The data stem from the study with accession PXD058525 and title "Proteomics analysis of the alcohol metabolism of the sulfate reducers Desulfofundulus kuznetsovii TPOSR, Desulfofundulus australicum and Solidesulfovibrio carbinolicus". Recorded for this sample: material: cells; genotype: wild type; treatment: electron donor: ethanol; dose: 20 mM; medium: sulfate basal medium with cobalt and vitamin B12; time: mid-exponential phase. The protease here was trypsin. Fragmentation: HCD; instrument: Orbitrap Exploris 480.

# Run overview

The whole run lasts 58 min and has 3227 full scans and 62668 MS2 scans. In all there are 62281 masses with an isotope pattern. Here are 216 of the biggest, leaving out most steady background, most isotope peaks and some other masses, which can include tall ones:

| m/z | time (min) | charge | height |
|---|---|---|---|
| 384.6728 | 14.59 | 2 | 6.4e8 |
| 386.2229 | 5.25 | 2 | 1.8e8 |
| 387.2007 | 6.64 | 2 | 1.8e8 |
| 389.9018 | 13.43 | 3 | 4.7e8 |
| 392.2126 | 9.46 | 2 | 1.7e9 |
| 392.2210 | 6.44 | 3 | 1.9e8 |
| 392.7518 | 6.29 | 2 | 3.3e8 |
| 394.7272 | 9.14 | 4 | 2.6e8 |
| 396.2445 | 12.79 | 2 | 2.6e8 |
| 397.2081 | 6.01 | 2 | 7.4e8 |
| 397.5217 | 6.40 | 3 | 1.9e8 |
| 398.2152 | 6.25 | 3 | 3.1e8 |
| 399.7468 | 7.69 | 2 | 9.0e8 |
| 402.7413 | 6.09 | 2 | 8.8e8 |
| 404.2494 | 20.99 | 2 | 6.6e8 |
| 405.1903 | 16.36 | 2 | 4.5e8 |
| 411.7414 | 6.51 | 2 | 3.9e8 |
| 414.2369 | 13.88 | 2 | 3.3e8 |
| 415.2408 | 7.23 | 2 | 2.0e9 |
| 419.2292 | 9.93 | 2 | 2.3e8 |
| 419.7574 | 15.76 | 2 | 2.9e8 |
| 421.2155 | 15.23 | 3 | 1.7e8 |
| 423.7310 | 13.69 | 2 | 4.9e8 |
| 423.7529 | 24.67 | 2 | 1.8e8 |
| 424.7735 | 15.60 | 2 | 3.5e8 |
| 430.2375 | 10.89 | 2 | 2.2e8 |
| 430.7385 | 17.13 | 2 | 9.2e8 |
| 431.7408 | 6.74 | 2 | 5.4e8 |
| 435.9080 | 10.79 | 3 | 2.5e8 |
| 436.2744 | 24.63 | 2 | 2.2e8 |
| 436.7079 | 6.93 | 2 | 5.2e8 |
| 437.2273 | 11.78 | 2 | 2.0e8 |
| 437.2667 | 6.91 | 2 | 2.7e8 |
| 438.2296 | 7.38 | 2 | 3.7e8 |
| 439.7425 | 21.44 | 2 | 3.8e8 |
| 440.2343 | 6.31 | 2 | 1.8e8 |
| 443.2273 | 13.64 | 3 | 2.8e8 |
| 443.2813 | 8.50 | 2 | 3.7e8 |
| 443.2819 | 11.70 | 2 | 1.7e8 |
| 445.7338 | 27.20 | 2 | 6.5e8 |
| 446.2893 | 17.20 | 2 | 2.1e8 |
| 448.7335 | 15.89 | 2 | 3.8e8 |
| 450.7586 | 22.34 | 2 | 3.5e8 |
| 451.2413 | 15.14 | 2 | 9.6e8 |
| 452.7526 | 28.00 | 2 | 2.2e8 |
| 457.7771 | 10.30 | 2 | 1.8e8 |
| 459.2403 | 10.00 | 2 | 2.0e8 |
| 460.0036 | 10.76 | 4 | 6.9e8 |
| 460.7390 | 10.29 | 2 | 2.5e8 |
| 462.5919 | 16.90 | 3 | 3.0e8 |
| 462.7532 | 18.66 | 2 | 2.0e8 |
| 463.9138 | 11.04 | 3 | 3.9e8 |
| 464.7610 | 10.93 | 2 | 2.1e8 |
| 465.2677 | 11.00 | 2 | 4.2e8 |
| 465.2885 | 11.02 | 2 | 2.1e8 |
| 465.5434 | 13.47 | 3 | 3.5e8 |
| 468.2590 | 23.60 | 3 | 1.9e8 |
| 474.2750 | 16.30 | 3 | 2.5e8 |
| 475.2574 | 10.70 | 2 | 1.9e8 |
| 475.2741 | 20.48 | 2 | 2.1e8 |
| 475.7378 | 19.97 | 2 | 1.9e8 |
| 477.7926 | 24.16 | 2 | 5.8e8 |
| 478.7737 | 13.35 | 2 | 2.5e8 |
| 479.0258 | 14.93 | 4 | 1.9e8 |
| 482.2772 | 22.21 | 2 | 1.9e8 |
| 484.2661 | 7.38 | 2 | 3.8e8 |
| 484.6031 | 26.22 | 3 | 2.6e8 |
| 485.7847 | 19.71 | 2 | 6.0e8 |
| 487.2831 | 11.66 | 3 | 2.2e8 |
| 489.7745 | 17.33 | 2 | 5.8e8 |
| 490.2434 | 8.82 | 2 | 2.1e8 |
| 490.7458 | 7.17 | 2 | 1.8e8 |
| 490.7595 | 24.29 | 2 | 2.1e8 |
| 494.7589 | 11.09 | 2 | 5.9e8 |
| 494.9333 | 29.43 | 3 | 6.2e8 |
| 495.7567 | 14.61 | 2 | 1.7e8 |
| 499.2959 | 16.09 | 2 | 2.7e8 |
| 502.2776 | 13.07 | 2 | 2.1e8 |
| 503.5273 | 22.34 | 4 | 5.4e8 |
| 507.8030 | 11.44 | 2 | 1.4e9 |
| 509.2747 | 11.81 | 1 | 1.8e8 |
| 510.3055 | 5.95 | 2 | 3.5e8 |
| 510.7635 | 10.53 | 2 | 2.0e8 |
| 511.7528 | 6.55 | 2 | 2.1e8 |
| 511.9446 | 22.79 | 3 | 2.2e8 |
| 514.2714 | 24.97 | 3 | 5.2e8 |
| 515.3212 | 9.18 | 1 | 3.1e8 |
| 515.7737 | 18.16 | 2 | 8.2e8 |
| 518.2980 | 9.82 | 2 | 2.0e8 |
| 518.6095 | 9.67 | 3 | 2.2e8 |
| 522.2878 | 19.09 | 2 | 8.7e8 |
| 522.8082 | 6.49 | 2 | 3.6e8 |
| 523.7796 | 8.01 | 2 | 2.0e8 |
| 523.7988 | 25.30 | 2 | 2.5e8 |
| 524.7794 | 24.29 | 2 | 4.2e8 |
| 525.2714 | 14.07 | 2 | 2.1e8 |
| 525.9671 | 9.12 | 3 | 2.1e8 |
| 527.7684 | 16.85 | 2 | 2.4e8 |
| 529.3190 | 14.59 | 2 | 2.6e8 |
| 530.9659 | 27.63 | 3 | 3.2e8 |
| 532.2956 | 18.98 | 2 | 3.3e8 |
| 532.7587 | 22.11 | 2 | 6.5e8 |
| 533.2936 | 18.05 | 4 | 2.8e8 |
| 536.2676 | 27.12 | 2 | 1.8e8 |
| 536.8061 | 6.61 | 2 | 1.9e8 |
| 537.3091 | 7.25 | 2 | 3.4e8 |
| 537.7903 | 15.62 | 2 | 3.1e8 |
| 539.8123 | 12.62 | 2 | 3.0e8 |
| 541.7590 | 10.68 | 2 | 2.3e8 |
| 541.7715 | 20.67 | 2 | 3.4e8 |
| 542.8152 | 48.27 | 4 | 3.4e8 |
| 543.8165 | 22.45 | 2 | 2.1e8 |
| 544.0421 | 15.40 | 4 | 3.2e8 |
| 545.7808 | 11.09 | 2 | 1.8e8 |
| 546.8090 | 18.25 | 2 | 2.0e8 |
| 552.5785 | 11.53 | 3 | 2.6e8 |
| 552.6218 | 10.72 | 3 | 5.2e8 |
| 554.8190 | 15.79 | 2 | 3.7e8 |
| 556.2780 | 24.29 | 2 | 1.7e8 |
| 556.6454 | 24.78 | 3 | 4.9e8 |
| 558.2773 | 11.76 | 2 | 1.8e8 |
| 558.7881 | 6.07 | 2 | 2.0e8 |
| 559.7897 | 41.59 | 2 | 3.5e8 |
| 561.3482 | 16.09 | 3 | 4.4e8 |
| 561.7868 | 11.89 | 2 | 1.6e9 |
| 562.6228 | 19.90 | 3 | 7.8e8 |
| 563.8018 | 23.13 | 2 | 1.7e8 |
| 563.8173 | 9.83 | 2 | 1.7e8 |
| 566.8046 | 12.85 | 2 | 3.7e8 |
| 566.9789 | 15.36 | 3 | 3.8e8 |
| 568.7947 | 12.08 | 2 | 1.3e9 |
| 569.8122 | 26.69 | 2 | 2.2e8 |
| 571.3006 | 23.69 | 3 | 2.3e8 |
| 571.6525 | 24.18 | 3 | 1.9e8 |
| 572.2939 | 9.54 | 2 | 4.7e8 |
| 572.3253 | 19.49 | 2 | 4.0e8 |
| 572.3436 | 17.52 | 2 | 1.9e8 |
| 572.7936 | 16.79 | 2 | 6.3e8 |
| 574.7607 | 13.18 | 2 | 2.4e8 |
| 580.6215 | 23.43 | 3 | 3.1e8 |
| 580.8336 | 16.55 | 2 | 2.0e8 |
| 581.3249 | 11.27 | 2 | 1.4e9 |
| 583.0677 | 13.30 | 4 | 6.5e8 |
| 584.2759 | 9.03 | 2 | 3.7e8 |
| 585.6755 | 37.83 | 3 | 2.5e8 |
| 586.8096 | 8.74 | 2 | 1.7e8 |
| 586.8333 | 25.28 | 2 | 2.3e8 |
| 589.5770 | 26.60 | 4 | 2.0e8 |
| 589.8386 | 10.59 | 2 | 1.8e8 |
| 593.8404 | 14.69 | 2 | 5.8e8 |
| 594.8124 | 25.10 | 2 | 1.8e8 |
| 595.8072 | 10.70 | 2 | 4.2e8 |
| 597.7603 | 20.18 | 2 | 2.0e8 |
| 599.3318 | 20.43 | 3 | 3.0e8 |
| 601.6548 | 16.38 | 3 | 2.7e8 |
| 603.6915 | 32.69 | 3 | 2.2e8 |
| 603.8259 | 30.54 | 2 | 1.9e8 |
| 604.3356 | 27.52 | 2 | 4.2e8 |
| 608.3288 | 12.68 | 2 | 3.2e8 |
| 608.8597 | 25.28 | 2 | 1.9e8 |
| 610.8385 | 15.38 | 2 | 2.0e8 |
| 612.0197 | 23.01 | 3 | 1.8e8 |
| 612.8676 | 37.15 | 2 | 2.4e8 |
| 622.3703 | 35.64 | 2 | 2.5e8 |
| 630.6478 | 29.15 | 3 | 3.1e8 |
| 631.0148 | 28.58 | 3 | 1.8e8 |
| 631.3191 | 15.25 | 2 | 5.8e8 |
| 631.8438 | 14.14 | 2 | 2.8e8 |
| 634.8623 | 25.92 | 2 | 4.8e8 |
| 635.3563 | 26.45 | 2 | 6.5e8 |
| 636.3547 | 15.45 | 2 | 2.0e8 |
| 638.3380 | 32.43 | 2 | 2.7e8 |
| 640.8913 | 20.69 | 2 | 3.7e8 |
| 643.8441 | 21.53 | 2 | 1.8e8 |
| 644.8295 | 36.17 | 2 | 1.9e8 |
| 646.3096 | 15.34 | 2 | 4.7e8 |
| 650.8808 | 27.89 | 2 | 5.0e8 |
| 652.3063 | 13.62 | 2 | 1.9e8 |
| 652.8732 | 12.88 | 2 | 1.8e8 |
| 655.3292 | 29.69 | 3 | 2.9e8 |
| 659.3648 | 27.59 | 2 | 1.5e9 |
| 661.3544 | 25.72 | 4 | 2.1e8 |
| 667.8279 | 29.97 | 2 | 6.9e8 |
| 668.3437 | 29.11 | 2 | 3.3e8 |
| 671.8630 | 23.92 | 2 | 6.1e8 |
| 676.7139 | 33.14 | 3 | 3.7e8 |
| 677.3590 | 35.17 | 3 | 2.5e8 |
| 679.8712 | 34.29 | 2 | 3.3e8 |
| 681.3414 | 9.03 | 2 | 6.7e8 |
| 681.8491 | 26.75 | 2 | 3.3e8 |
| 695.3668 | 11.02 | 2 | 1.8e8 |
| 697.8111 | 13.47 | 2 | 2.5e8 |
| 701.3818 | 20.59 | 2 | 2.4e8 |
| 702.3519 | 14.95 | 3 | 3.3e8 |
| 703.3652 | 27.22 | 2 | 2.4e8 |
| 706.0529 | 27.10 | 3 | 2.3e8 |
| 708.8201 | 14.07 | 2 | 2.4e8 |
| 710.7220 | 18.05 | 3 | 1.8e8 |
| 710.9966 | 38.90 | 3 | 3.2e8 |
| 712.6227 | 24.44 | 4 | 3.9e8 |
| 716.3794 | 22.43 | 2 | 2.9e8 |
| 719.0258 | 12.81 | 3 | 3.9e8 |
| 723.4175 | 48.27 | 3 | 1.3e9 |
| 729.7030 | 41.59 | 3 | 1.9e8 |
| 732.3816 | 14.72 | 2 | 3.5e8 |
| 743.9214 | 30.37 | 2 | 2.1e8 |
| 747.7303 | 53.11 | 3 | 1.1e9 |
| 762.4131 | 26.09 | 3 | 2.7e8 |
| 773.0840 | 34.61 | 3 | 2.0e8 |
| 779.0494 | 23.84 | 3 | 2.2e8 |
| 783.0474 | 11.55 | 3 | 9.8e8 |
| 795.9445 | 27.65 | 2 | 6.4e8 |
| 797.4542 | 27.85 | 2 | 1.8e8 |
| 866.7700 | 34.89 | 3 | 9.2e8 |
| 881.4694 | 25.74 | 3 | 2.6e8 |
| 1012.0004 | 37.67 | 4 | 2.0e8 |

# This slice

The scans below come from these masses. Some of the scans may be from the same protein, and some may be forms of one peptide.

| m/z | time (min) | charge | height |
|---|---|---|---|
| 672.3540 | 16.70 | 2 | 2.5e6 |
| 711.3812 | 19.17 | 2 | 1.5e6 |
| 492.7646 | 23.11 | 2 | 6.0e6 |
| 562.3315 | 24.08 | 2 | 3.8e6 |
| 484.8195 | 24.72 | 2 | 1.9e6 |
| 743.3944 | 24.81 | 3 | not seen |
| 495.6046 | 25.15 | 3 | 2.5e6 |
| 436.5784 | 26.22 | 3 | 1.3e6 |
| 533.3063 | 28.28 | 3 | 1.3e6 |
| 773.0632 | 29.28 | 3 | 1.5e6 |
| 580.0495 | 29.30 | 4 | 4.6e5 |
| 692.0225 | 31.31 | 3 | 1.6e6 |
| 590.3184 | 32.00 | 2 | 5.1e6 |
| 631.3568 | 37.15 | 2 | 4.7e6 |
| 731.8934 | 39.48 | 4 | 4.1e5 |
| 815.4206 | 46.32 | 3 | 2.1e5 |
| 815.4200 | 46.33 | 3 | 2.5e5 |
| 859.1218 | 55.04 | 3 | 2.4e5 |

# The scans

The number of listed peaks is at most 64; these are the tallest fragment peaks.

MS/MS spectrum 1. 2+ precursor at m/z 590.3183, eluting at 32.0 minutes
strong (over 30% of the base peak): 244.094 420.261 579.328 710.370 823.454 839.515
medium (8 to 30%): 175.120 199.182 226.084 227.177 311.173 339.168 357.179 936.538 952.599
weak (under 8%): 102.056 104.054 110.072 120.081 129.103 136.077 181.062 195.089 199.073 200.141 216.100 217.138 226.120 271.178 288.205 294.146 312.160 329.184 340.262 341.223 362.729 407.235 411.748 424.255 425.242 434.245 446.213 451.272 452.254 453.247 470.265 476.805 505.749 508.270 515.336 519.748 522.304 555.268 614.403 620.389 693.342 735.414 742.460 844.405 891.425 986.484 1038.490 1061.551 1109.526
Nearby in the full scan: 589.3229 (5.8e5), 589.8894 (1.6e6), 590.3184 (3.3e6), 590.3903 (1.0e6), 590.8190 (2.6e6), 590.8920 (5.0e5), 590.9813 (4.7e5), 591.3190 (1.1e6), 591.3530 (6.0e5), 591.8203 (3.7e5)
Assigned peaks: 175.120 is y1 +R | 288.205 is y2 +L | 451.272 is y3 +Y | 522.304 is y4 +A | 579.328 is y5 +G | 710.370 is y6 +M | 823.454 is y7 +L | 936.538 is y8 +L | 244.094 is b2 +EN | 357.179 is b3 +L | 470.265 is b4 +L | 271.178 is y2-NH3 | 434.245 is y3-NH3 | 693.342 is y6-NH3 | 226.084 is b2-H2O | 339.168 is b3-H2O | 452.254 is b4-H2O | 102.056 is a1 | 216.100 is a2 | 329.184 is a3 | 341.223 is int(NLL) | 104.054 is immonium M | 136.077 is immonium Y
Best candidate: ENLLMGAYLR (prob. 0.99)
Protein: ABC transporter ATP-binding protein (C3Y92_10780, A0A4P6I1L5, Solidesulfovibrio carbinolicus)
Likely interfering peptide: LILPQVQVLR (2+, m/z 589.89): 227.177 is b2 | 340.262 is b3 | 515.336 is y4 | 614.403 is y5 | 742.460 is y6 | 839.515 is y7 | 952.599 is y8

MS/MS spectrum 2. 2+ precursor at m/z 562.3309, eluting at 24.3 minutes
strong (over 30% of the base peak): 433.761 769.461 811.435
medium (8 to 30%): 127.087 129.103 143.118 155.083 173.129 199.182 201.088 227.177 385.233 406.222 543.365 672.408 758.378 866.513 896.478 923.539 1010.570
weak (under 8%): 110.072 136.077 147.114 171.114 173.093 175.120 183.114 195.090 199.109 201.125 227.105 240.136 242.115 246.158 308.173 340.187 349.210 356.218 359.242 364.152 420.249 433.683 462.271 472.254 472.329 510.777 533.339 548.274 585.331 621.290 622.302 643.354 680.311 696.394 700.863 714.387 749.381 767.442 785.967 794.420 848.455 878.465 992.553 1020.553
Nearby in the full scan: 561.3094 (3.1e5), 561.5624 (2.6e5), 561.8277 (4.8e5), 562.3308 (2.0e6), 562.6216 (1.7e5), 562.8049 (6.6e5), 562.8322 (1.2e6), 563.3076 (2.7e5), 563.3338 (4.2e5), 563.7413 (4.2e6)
Assigned peaks: 175.120 is y1 +R | 246.158 is y2 +A | 359.242 is y3 +L | 472.329 is y4 +I | 543.365 is y5 +A | 672.408 is y6 +E | 769.461 is y7 +P | 385.233 is y7++ | 866.513 is y8 +P | 433.761 is y8++ | 923.539 is y9 +G | 462.271 is y9++ | 1010.570 is y10 +S | 201.125 is b2 +LS | 992.553 is y10-H2O | 183.114 is b2-H2O | 240.136 is b3-H2O | 173.129 is a2 | 127.087 is int(GP-CO) | 155.083 is int(GP) | 173.093 is int(EA-CO) | 199.109 is int(PE-CO) | 199.182 is int(IL-CO) | 201.088 is int(EA) | 227.105 is int(PE) | 227.177 is int(IL) | 242.115 is int(SGP)
Best candidate: LSGPPEAILAR (prob. 0.99)
Protein: Cytosolic protein (C3Y92_14065, A0A4P6HML3, Solidesulfovibrio carbinolicus)

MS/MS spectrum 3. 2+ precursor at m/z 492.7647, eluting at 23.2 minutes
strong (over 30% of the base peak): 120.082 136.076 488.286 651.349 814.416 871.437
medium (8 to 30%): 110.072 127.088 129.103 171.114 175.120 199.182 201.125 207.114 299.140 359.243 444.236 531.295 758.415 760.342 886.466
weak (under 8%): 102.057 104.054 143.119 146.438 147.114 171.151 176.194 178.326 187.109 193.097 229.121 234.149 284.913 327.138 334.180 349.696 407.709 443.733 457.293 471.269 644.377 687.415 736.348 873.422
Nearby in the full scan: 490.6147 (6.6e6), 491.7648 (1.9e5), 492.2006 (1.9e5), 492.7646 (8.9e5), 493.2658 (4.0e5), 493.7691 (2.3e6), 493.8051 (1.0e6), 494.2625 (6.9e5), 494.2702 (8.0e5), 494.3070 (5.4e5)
Assigned peaks: 175.120 is y1 +R | 359.243 is y3 +AL | 488.286 is y4 +E | 651.349 is y5 +Y | 814.416 is y6 +Y | 407.709 is y6++ | 871.437 is y7 +G | 171.114 is b2 +LG | 334.180 is b3 +Y | 143.119 is a2 | 299.140 is int(YY-CO) | 327.138 is int(YY) | 102.057 is immonium E | 136.076 is immonium Y
Best candidate: LGYYEALR (prob. 0.99)
Protein: Cytosolic protein (C3Y92_14065, A0A4P6HML3, Solidesulfovibrio carbinolicus)

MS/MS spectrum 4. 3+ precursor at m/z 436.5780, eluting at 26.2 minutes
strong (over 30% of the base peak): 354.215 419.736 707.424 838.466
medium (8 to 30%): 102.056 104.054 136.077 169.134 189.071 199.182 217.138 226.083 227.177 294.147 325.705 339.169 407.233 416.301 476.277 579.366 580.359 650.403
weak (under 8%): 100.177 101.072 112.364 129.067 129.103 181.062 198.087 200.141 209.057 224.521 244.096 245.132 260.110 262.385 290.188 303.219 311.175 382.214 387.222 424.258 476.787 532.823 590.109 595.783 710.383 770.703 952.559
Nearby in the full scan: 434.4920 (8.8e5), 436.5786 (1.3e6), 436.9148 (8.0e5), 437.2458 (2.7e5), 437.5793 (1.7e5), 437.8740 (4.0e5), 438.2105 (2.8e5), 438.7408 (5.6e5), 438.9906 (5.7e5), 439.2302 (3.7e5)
Against scan 1, the neutral mass is about 128.09 Da heavier. Recurring here: that scan's b2. Moved by the same mass: that scan's y2 to 416.301 (y3 here), y3 to 579.366 (y4 here), y4 to 650.403 (y5 here), y5 to 707.424 (y6 here), y6 to 838.466 (y7 here).
Assigned peaks: 303.219 is y2 +RK | 416.301 is y3 +L | 579.366 is y4 +Y | 290.188 is y4++ | 650.403 is y5 +A | 325.705 is y5++ | 707.424 is y6 +G | 354.215 is y6++ | 838.466 is y7 +M | 419.736 is y7++ | 476.277 is y8++ +L | 532.823 is y9++ +L | 244.096 is b2 +EN | 129.103 is y1-H2O | 200.141 is y3-NH3++ | 226.083 is b2-H2O | 339.169 is b3-H2O | 102.056 is a1 | 101.072 is int(GA-CO) | 129.067 is int(GA) | 189.071 is int(MG) | 199.182 is int(LL-CO) | 217.138 is int(LM-CO) | 227.177 is int(LL) | 245.132 is int(LM) | 260.110 is int(MGA) | 104.054 is immonium M | 136.077 is immonium Y
Best candidate: ENLLMGAYLRK (prob. 0.99)
Protein: ABC transporter ATP-binding protein (C3Y92_10780, A0A4P6I1L5, Solidesulfovibrio carbinolicus)

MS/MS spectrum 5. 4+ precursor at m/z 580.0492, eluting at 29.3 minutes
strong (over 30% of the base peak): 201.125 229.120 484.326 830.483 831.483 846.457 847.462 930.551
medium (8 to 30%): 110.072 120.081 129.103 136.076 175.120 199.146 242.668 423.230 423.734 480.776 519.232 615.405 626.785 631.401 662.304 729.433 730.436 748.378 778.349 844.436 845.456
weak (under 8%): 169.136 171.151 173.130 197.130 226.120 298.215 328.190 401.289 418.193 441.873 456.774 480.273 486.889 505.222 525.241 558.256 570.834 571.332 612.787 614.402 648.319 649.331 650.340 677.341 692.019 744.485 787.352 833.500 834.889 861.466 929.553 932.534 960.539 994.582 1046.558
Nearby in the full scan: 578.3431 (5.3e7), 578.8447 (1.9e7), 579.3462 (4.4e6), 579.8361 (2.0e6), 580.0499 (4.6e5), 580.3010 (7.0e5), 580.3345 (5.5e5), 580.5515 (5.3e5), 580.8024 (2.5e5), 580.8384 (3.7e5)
Assigned peaks: 175.120 is y1 +R | 484.326 is y4 +PVL | 242.668 is y4++ | 631.401 is y5 +F | 744.485 is y6 +L | 994.582 is y8 +YS | 649.331 is y16+++ | 692.019 is y18+++ +AG | 558.256 is b10++ | 626.785 is b11++ +H | 418.193 is b11+++ | 662.304 is b12++ +A | 441.873 is b12+++ | 787.352 is b14++ +YS | 525.241 is b14+++ | 677.341 is b18+++ | 650.340 is y11-H2O++ | 226.120 is b2-H2O | 778.349 is b14-H2O++ | 834.889 is b15-H2O++ | 110.072 is immonium H | 120.081 is immonium F | 136.076 is immonium Y
Best candidate: DKAGIRDDEDHAYSLFPVLR (prob. 0.90)
Protein: ABC transporter ATP-binding protein (C3Y92_10780, A0A4P6I1L5, Solidesulfovibrio carbinolicus)
Likely interfering peptide: DLVTDNVILR (2+, m/z 579.33): 229.120 is b2 | 328.190 is b3 | 401.289 is y3 | 614.402 is y5 | 729.433 is y6 | 830.483 is y7 | 929.553 is y8

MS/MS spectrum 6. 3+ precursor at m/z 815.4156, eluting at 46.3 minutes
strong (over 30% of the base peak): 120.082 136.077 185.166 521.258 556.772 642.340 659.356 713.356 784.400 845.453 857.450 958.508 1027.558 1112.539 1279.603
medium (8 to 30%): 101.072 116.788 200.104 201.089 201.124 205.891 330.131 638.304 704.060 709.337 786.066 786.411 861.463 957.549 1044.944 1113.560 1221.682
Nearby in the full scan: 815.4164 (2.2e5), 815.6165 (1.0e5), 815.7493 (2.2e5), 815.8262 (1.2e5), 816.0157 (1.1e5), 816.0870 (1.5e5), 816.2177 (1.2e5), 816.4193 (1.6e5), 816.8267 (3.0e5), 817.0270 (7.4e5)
Assigned peaks: 786.411 is y6 | 857.450 is y7 +A | 1027.558 is y9 +AV | 713.356 is b7 | 784.400 is b8 +A | 521.258 is b10++ +QE | 1112.539 is b11 +A | 556.772 is b11++ | 638.304 is b12++ +Y | 709.337 is b14++ +AA | 200.104 is int(AQ) | 201.089 is int(EA) | 101.072 is immonium Q | 120.082 is immonium F | 136.077 is immonium Y
Best candidate: DRADLAAAQEAYAAAVASYIEFK (prob. 0.90)
Protein: HAMP domain-containing protein (C3Y92_19105, A0A4P6HPK5, Solidesulfovibrio carbinolicus)

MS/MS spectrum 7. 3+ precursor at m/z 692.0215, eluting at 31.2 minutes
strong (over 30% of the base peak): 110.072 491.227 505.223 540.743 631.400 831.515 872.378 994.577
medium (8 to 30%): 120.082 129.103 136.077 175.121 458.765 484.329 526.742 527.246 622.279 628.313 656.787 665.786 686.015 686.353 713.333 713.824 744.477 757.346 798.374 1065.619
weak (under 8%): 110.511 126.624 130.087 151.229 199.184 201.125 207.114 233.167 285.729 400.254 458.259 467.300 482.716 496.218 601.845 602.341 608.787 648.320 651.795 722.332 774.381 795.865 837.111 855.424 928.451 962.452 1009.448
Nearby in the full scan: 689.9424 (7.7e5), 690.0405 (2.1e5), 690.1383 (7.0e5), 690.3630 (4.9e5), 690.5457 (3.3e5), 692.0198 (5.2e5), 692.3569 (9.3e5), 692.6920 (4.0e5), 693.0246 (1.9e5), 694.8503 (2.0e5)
Compared with scan 5, this peptide measures about 243.13 Da lighter. Recurring here: that scan's y1, y4, y5, y6 and y8. Moved by the same mass, divided by the ion's charge: that scan's b11++ to 505.223 (b9++ here), b12++ to 540.743 (b10++ here), b14++ to 665.786 (b12++ here).
Assigned peaks: 175.121 is y1 +R | 484.329 is y4 +PVL | 631.400 is y5 +F | 744.477 is y6 +L | 831.515 is y7 +S | 994.577 is y8 +Y | 1065.619 is y9 +A | 601.845 is y10++ +H | 628.313 is b6 | 757.346 is b7 +E | 872.378 is b8 +D | 1009.448 is b9 +H | 505.223 is b9++ | 540.743 is b10++ +A | 622.279 is b11++ +Y | 665.786 is b12++ +S | 722.332 is b13++ +L | 795.865 is b14++ +F | 467.300 is y4-NH3 | 496.218 is b9-H2O++ | 656.787 is b12-H2O++ | 713.333 is b13-H2O++ | 713.824 is b13-NH3++ | 686.015 is prec-H2O+++ | 686.353 is prec-NH3+++ | 201.125 is int(SL) | 110.072 is immonium H | 120.082 is immonium F | 136.077 is immonium Y
Best candidate: AGIRDDEDHAYSLFPVLR (prob. 0.99)
Protein: ABC transporter ATP-binding protein (C3Y92_10780, A0A4P6I1L5, Solidesulfovibrio carbinolicus)

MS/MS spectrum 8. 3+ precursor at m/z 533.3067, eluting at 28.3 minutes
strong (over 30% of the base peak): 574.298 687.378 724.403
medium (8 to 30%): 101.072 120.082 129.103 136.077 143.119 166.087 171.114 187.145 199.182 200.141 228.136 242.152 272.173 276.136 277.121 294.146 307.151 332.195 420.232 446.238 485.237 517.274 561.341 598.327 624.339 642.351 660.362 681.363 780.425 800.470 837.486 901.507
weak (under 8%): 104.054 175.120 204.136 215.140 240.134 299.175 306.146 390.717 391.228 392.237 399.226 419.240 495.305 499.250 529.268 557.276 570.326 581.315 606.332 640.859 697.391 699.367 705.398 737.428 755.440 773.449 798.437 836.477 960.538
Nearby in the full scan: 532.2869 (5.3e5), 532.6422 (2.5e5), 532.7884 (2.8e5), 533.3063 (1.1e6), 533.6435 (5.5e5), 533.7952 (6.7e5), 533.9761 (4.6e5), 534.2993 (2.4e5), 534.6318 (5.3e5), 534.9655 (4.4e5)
Assigned peaks: 204.136 is y2 +GK | 332.195 is y4 +GA | 446.238 is y5 +N | 517.274 is y6 +A | 574.298 is y7 +G | 687.378 is y8 +I | 800.470 is y9 +L | 901.507 is y10 +T | 171.114 is b2 +VA | 299.175 is b3 +Q | 485.237 is b5 +GE | 598.327 is b6 +I | 697.391 is b7 +V | 798.437 is b8 +T | 129.103 is y1-H2O | 557.276 is y7-NH3 | 705.398 is y15-H2O++ | 780.425 is b8-H2O | 143.119 is a2 | 570.326 is a6 | 242.152 is int(IGA) | 399.226 is int(GEIV) | 101.072 is immonium Q
Best candidate: VAQGEIVTLIGANGAGK (prob. 0.99)
Protein: ABC transporter ATP-binding protein (C3Y92_10780, A0A4P6I1L5, Solidesulfovibrio carbinolicus)

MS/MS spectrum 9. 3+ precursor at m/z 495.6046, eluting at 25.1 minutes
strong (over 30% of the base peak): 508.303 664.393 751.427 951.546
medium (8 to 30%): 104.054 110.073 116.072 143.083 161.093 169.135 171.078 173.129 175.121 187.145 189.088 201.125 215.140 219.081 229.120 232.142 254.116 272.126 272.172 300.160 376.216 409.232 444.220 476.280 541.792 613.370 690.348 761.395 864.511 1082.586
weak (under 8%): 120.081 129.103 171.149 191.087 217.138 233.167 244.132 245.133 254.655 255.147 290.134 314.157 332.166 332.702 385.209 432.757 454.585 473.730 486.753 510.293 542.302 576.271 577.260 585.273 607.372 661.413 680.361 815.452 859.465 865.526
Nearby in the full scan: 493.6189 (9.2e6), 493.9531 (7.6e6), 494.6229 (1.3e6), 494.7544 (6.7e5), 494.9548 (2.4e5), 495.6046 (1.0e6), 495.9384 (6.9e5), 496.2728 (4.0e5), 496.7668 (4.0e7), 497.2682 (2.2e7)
Assigned peaks: 175.121 is y1 +R | 272.172 is y2 +P | 409.232 is y3 +H | 508.303 is y4 +V | 254.655 is y4++ | 607.372 is y5 +V | 664.393 is y6 +G | 332.702 is y6++ | 751.427 is y7 +S | 376.216 is y7++ | 864.511 is y8 +I | 432.757 is y8++ | 951.546 is y9 +S | 476.280 is y9++ | 1082.586 is y10 +M | 541.792 is y10++ | 189.088 is b2 +ST | 290.134 is b3 +T | 255.147 is y2-NH3 | 171.078 is b2-H2O | 272.126 is b3-H2O | 385.209 is b4-H2O | 161.093 is a2 | 173.129 is int(SI-CO) | 187.145 is int(TL-CO) | 191.087 is int(MS-CO) | 201.125 is int(SI) | 215.140 is int(TL) | 217.138 is int(LM-CO) | 219.081 is int(MS) | 244.132 is int(SGV) | 245.133 is int(LM) | 314.157 is int(LMS-H2O) | 332.166 is int(LMS) | 104.054 is immonium M | 110.073 is immonium H
Best candidate: STTLMSISGVVHPR (prob. 0.99)
Protein: ABC transporter ATP-binding protein (C3Y92_10780, A0A4P6I1L5, Solidesulfovibrio carbinolicus)

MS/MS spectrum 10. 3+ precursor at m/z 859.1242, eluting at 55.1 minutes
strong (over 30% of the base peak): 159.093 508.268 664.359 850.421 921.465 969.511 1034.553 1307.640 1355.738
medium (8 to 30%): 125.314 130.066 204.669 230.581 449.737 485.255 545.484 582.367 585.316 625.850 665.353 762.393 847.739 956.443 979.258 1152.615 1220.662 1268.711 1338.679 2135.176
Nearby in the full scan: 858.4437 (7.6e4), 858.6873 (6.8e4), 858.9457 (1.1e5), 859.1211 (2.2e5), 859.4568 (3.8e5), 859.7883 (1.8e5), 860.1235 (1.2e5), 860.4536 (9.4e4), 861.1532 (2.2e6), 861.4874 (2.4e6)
Assigned peaks: 508.268 is y3 +WFR | 664.359 is y5 +GV | 850.421 is y7 +AD | 921.465 is y8 +A | 1034.553 is y9 +L | 1307.640 is y11 +SW | 449.737 is b8++ | 969.511 is b9 +A | 485.255 is b9++ | 585.316 is b11++ +LS | 1355.738 is b13 +VS | 625.850 is b12-H2O++ | 1338.679 is b13-NH3 | 762.393 is b14-H2O++ | 159.093 is immonium W
Best candidate: ERLEALADALSVSWLAADGVWFR (prob. 0.90)
Protein: Cytosolic protein (C3Y92_14065, A0A4P6HML3, Solidesulfovibrio carbinolicus)

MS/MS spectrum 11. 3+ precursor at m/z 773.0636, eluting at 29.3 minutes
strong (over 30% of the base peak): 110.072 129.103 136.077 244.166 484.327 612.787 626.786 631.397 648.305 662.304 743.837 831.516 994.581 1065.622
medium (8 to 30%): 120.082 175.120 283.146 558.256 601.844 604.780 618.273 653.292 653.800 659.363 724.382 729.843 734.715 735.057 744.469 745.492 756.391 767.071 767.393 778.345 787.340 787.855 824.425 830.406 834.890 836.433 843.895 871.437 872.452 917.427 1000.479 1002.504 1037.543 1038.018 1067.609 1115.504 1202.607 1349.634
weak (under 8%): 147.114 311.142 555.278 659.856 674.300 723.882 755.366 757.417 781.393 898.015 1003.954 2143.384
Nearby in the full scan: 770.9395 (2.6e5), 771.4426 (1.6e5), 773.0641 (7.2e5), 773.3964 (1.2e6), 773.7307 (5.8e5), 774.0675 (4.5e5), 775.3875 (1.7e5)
Same neutral mass as scan 5, in a different charge state and at about the same time. The peaks in common include that scan's b10++, b11++, b12++, y1, y4, y5 and y8.
Assigned peaks: 175.120 is y1 +R | 484.327 is y4 +PVL | 631.397 is y5 +F | 831.516 is y7 +SL | 994.581 is y8 +Y | 1065.622 is y9 +A | 601.844 is y10++ +H | 659.363 is y11++ +D | 723.882 is y12++ +E | 781.393 is y13++ +D | 871.437 is b8 | 1000.479 is b9 +E | 1115.504 is b10 +D | 558.256 is b10++ | 626.786 is b11++ +H | 662.304 is b12++ +A | 743.837 is b13++ +Y | 843.895 is b15++ +SL | 917.427 is b16++ +F | 618.273 is b11-NH3++ | 653.292 is b12-H2O++ | 653.800 is b12-NH3++ | 778.345 is b14-H2O++ | 834.890 is b15-H2O++ | 767.393 is prec-NH3+++ | 110.072 is immonium H | 120.082 is immonium F | 136.077 is immonium Y | 724.382 is y12++ iso1
Best candidate: DKAGIRDDEDHAYSLFPVLR (prob. 0.98)
Protein: ABC transporter ATP-binding protein (C3Y92_10780, A0A4P6I1L5, Solidesulfovibrio carbinolicus)

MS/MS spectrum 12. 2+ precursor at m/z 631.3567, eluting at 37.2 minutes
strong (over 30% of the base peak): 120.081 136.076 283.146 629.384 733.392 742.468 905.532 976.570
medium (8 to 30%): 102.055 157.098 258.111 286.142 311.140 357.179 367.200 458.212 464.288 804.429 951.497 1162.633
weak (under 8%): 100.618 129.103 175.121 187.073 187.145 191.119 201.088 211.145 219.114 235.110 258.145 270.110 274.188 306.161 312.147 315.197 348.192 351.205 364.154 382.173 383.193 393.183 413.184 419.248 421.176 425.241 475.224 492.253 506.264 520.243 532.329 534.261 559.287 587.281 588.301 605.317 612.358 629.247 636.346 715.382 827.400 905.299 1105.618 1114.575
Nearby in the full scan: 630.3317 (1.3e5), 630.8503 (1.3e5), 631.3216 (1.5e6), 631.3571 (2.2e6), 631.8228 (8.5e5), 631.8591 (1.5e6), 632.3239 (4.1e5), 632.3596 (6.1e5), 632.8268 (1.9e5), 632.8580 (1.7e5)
Assigned peaks: 175.121 is y1 +R | 306.161 is y2 +M | 419.248 is y3 +L | 532.329 is y4 +L | 629.384 is y5 +P | 315.197 is y5++ | 742.468 is y6 +L | 905.532 is y7 +Y | 976.570 is y8 +A | 1105.618 is y9 +E | 1162.633 is y10 +G | 157.098 is b2 +VG | 286.142 is b3 +E | 357.179 is b4 +A | 520.243 is b5 +Y | 612.358 is y5-NH3 | 129.103 is a2 | 258.145 is a3 | 187.073 is int(GE) | 201.088 is int(EA) | 211.145 is int(LP) | 235.110 is int(AY) | 258.111 is int(GEA) | 348.192 is int(AYL) | 364.154 is int(EAY) | 421.176 is int(GEAY) | 102.055 is immonium E | 136.076 is immonium Y
Best candidate: VGEAYLPLLMR (prob. 0.99)
Protein: Cytosolic protein (C3Y92_14065, A0A4P6HML3, Solidesulfovibrio carbinolicus)
Likely interfering peptide: FYFAPGDLGFK (2+, m/z 631.32): 311.140 is b2 | 351.205 is y3 | 458.212 is b3 | 464.288 is y4 | 733.392 is y7 | 804.429 is y8 | 951.497 is y9

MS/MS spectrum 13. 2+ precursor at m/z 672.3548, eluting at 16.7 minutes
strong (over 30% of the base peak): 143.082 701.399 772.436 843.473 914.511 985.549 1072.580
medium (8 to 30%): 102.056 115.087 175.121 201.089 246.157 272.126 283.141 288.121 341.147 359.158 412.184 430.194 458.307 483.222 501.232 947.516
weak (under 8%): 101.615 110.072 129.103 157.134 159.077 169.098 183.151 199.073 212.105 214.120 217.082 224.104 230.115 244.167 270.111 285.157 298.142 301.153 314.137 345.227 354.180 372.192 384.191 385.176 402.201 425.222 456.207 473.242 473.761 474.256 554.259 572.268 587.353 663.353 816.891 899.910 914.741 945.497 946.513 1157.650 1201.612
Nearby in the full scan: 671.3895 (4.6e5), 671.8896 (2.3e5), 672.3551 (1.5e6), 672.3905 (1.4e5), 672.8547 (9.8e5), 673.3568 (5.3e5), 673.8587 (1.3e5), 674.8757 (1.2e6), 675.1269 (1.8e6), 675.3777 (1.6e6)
Assigned peaks: 175.121 is y1 +R | 246.157 is y2 +A | 345.227 is y3 +V | 458.307 is y4 +L | 587.353 is y5 +E | 701.399 is y6 +N | 772.436 is y7 +A | 843.473 is y8 +A | 914.511 is y9 +A | 985.549 is y10 +A | 1072.580 is y11 +S | 1201.612 is y12 +E | 143.082 is b2 +AA | 272.126 is b3 +E | 359.158 is b4 +S | 430.194 is b5 +A | 501.232 is b6 +A | 572.268 is b7 +A | 341.147 is b4-H2O | 412.184 is b5-H2O | 483.222 is b6-H2O | 554.259 is b7-H2O | 115.087 is a2 | 402.201 is a5 | 663.353 is prec-H2O++ | 159.077 is int(SA) | 199.073 is int(ES-H2O) | 201.089 is int(AE) | 212.105 is int(SAA-H2O) | 214.120 is int(AAA) | 217.082 is int(ES) | 230.115 is int(SAA) | 270.111 is int(AES-H2O) | 285.157 is int(AAAA) | 288.121 is int(AES) | 301.153 is int(SAAA) | 102.056 is immonium E
Best candidate: AAESAAAANELVAR (prob. 0.99)
Protein: HAMP domain-containing protein (C3Y92_19105, A0A4P6HPK5, Solidesulfovibrio carbinolicus)

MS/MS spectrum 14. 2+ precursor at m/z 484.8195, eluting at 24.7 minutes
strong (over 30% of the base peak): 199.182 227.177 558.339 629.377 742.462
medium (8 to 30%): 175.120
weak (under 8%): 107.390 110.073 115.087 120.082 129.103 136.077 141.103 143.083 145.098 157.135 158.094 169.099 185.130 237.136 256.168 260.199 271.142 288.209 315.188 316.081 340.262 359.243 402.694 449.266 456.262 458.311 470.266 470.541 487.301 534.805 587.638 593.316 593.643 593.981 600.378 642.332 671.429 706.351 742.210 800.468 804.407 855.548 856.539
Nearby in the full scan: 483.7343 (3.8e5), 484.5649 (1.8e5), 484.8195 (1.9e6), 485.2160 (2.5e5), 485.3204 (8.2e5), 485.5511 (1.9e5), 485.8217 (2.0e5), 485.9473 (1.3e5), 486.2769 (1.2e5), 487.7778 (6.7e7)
Assigned peaks: 175.120 is y1 +R | 359.243 is y3 +AI | 487.301 is y4 +Q | 558.339 is y5 +A | 629.377 is y6 +A | 315.188 is y6++ | 742.462 is y7 +L | 855.548 is y8 +L | 227.177 is b2 +LL | 340.262 is b3 +L | 158.094 is y1-NH3 | 199.182 is a2 | 115.087 is int(AA-CO) | 143.083 is int(AA) | 157.135 is int(LA-CO) | 185.130 is int(LA) | 256.168 is int(LAA) | 271.142 is int(AAQ)
Best candidate: LLLAAQAIR (prob. 0.99)
Protein: HAMP domain-containing protein (C3Y92_19105, A0A4P6HPK5, Solidesulfovibrio carbinolicus)

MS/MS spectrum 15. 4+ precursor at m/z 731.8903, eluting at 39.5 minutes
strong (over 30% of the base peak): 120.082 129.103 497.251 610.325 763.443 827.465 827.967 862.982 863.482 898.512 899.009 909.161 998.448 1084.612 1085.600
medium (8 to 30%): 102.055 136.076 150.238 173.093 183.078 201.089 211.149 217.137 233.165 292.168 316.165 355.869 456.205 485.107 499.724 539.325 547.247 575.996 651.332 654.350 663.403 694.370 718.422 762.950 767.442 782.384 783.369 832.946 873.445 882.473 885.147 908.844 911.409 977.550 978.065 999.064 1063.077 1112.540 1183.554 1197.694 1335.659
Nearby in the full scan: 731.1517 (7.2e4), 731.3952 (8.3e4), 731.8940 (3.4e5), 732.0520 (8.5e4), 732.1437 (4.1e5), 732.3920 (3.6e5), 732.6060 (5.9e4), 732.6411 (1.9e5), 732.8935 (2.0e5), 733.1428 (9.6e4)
Assigned peaks: 539.325 is y4 | 654.350 is y5 +D | 767.442 is y6 +L | 1084.612 is y9 +GFL | 1197.694 is y10 +I | 663.403 is y11++ +K | 762.950 is y13++ +AQ | 827.465 is y14++ +E | 862.982 is y15++ +A | 898.512 is y16++ +A | 1063.077 is y19++ +ESL | 885.147 is y24+++ | 201.089 is b2 +EA | 129.103 is y1-H2O | 863.482 is y7-NH3 | 718.422 is y12-H2O++ | 183.078 is b2-H2O | 497.251 is b5-H2O | 651.332 is b7-H2O | 911.409 is b9-H2O | 456.205 is b9-H2O++ | 998.448 is b10-H2O | 499.724 is b10-H2O++ | 1183.554 is b12-NH3 | 102.055 is a1 | 173.093 is a2 | 292.168 is int(YK) | 120.082 is immonium F | 136.076 is immonium Y | 827.967 is y14++ iso1 | 899.009 is y16++ iso1
Best candidate: EAASRPGMESLAAEAQKIGFLLDTYKK (prob. 0.99)
Protein: HAMP domain-containing protein (C3Y92_19105, A0A4P6HPK5, Solidesulfovibrio carbinolicus)

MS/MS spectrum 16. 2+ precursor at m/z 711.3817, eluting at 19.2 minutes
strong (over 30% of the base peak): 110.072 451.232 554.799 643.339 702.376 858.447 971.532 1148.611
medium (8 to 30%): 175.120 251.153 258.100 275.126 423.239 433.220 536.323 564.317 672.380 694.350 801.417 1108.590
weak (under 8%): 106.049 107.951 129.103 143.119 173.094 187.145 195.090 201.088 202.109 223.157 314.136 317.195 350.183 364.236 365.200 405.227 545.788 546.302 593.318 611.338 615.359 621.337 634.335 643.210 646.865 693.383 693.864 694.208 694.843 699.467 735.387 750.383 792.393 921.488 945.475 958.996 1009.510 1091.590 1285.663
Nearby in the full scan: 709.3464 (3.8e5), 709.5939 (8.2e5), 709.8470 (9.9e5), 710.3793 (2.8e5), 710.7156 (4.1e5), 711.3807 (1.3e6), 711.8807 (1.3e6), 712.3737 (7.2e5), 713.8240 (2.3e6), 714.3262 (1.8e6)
Assigned peaks: 175.120 is y1 +R | 317.195 is y3 +AA | 615.359 is y7 | 672.380 is y8 +G | 801.417 is y9 +E | 858.447 is y10 +G | 971.532 is y11 +L | 1108.590 is y12 +H | 554.799 is y12++ | 611.338 is y13++ +L | 646.865 is y14++ +A | 201.088 is b2 +EA | 451.232 is b4 +LH | 564.317 is b5 +L | 621.337 is b6 +G | 750.383 is b7 +E | 545.788 is y12-H2O++ | 433.220 is b4-H2O | 546.302 is b5-H2O | 173.094 is a2 | 423.239 is a4 | 536.323 is a5 | 702.376 is prec-H2O++ | 223.157 is int(LH-CO) | 251.153 is int(LH) | 364.236 is int(LHL) | 110.072 is immonium H
Best candidate: EALHLGEGGGLAAAR (prob. 0.99)
Protein: Cytosolic protein (C3Y92_14065, A0A4P6HML3, Solidesulfovibrio carbinolicus)

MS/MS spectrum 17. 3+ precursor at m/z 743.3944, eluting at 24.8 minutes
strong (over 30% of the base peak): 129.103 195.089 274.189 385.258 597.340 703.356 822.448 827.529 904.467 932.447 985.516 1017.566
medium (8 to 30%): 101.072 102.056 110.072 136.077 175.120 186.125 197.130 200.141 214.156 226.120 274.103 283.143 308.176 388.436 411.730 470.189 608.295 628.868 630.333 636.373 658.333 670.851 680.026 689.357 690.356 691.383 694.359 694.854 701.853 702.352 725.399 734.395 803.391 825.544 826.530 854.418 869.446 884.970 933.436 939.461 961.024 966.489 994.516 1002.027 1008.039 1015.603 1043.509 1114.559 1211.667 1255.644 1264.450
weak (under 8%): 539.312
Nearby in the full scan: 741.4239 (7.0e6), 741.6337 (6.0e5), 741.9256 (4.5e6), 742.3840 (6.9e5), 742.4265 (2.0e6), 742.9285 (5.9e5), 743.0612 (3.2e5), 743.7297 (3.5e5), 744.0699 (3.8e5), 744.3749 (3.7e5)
Assigned peaks: 175.120 is y1 +R | 385.258 is y3 +PL | 597.340 is y5 +PD | 725.399 is y6 +Q | 822.448 is y7 +P | 411.730 is y7++ | 985.516 is y8 +Y | 1114.559 is b10 | 283.143 is b3-H2O | 694.359 is b12-H2O++ | 694.854 is b12-NH3++ | 101.072 is immonium Q | 102.056 is immonium E | 136.077 is immonium Y
Best candidate: TAQWDKELAAKYPQPDPLR picked at isotope +1 (prob. 0.90)
Protein: HAMP domain-containing protein (C3Y92_19105, A0A4P6HPK5, Solidesulfovibrio carbinolicus)

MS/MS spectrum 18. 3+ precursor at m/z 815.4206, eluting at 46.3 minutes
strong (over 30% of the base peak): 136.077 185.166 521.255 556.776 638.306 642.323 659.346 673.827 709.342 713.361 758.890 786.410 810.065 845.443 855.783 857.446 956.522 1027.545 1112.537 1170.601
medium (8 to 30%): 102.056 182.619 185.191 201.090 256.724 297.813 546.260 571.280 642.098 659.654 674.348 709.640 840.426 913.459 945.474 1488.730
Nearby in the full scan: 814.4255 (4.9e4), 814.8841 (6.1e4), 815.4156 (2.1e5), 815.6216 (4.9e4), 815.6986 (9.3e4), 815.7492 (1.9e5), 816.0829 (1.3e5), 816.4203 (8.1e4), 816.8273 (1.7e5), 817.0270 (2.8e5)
Same precursor as scan 6 and at about the same time. Recurring here: that scan's b10++, b11, b11++, b12++, b14++, y6, y7 and y9.
Assigned peaks: 786.410 is y6 | 857.446 is y7 +A | 956.522 is y8 +V | 1027.545 is y9 +A | 571.280 is b5 | 642.323 is b6 +A | 713.361 is b7 +A | 521.255 is b10++ +AQE | 1112.537 is b11 +A | 556.776 is b11++ | 638.306 is b12++ +Y | 673.827 is b13++ +A | 709.342 is b14++ +A | 1488.730 is b15 +A | 840.426 is y7-NH3 | 201.090 is int(EA) | 102.056 is immonium E | 136.077 is immonium Y
Best candidate: DRADLAAAQEAYAAAVASYIEFK (prob. 0.90)
Protein: HAMP domain-containing protein (C3Y92_19105, A0A4P6HPK5, Solidesulfovibrio carbinolicus)

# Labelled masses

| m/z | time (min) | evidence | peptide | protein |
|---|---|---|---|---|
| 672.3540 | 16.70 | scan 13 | AAESAAAANELVAR | HAMP domain-containing protein (A0A4P6HPK5) |
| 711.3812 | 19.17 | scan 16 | EALHLGEGGGLAAAR | Cytosolic protein (A0A4P6HML3) |
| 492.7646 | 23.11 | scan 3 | LGYYEALR | Cytosolic protein (A0A4P6HML3) |
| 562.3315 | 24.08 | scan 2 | LSGPPEAILAR | Cytosolic protein (A0A4P6HML3) |
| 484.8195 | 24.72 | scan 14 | LLLAAQAIR | HAMP domain-containing protein (A0A4P6HPK5) |
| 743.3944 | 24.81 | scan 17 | TAQWDKELAAKYPQPDPLR picked at isotope +1 | HAMP domain-containing protein (A0A4P6HPK5) |
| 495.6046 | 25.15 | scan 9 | STTLMSISGVVHPR | ABC transporter ATP-binding protein (A0A4P6I1L5) |
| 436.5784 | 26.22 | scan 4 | ENLLMGAYLRK | ABC transporter ATP-binding protein (A0A4P6I1L5) |
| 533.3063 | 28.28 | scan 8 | VAQGEIVTLIGANGAGK | ABC transporter ATP-binding protein (A0A4P6I1L5) |
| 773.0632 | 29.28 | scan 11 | DKAGIRDDEDHAYSLFPVLR | ABC transporter ATP-binding protein (A0A4P6I1L5) |
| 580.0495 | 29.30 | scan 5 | DKAGIRDDEDHAYSLFPVLR | ABC transporter ATP-binding protein (A0A4P6I1L5) |
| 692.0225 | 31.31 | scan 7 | AGIRDDEDHAYSLFPVLR | ABC transporter ATP-binding protein (A0A4P6I1L5) |
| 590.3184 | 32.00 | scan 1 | ENLLMGAYLR | ABC transporter ATP-binding protein (A0A4P6I1L5) |
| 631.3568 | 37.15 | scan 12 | VGEAYLPLLMR | Cytosolic protein (A0A4P6HML3) |
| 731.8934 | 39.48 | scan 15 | EAASRPGMESLAAEAQKIGFLLDTYKK | HAMP domain-containing protein (A0A4P6HPK5) |
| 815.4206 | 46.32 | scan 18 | DRADLAAAQEAYAAAVASYIEFK | HAMP domain-containing protein (A0A4P6HPK5) |
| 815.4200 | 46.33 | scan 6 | DRADLAAAQEAYAAAVASYIEFK | HAMP domain-containing protein (A0A4P6HPK5) |
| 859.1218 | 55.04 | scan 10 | ERLEALADALSVSWLAADGVWFR | Cytosolic protein (A0A4P6HML3) |

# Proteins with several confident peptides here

- Scans 1, 4, 5, 7, 8, 9 and 11: 6 peptides of ABC transporter ATP-binding protein (C3Y92_10780, A0A4P6I1L5, Solidesulfovibrio carbinolicus). These scans cover residues 24-54 and 95-125 of its 235 residues.
- Scans 2, 3, 10, 12 and 16: 5 peptides of Cytosolic protein (C3Y92_14065, A0A4P6HML3, Solidesulfovibrio carbinolicus). These scans cover residues 14-24, 60-70, 92-114, 136-143 and 146-160 of its 252 residues.
- Scans 6, 13, 14, 15, 17 and 18: 5 peptides of HAMP domain-containing protein (C3Y92_19105, A0A4P6HPK5, Solidesulfovibrio carbinolicus). These scans cover residues 60-68 and 98-180 of its 387 residues.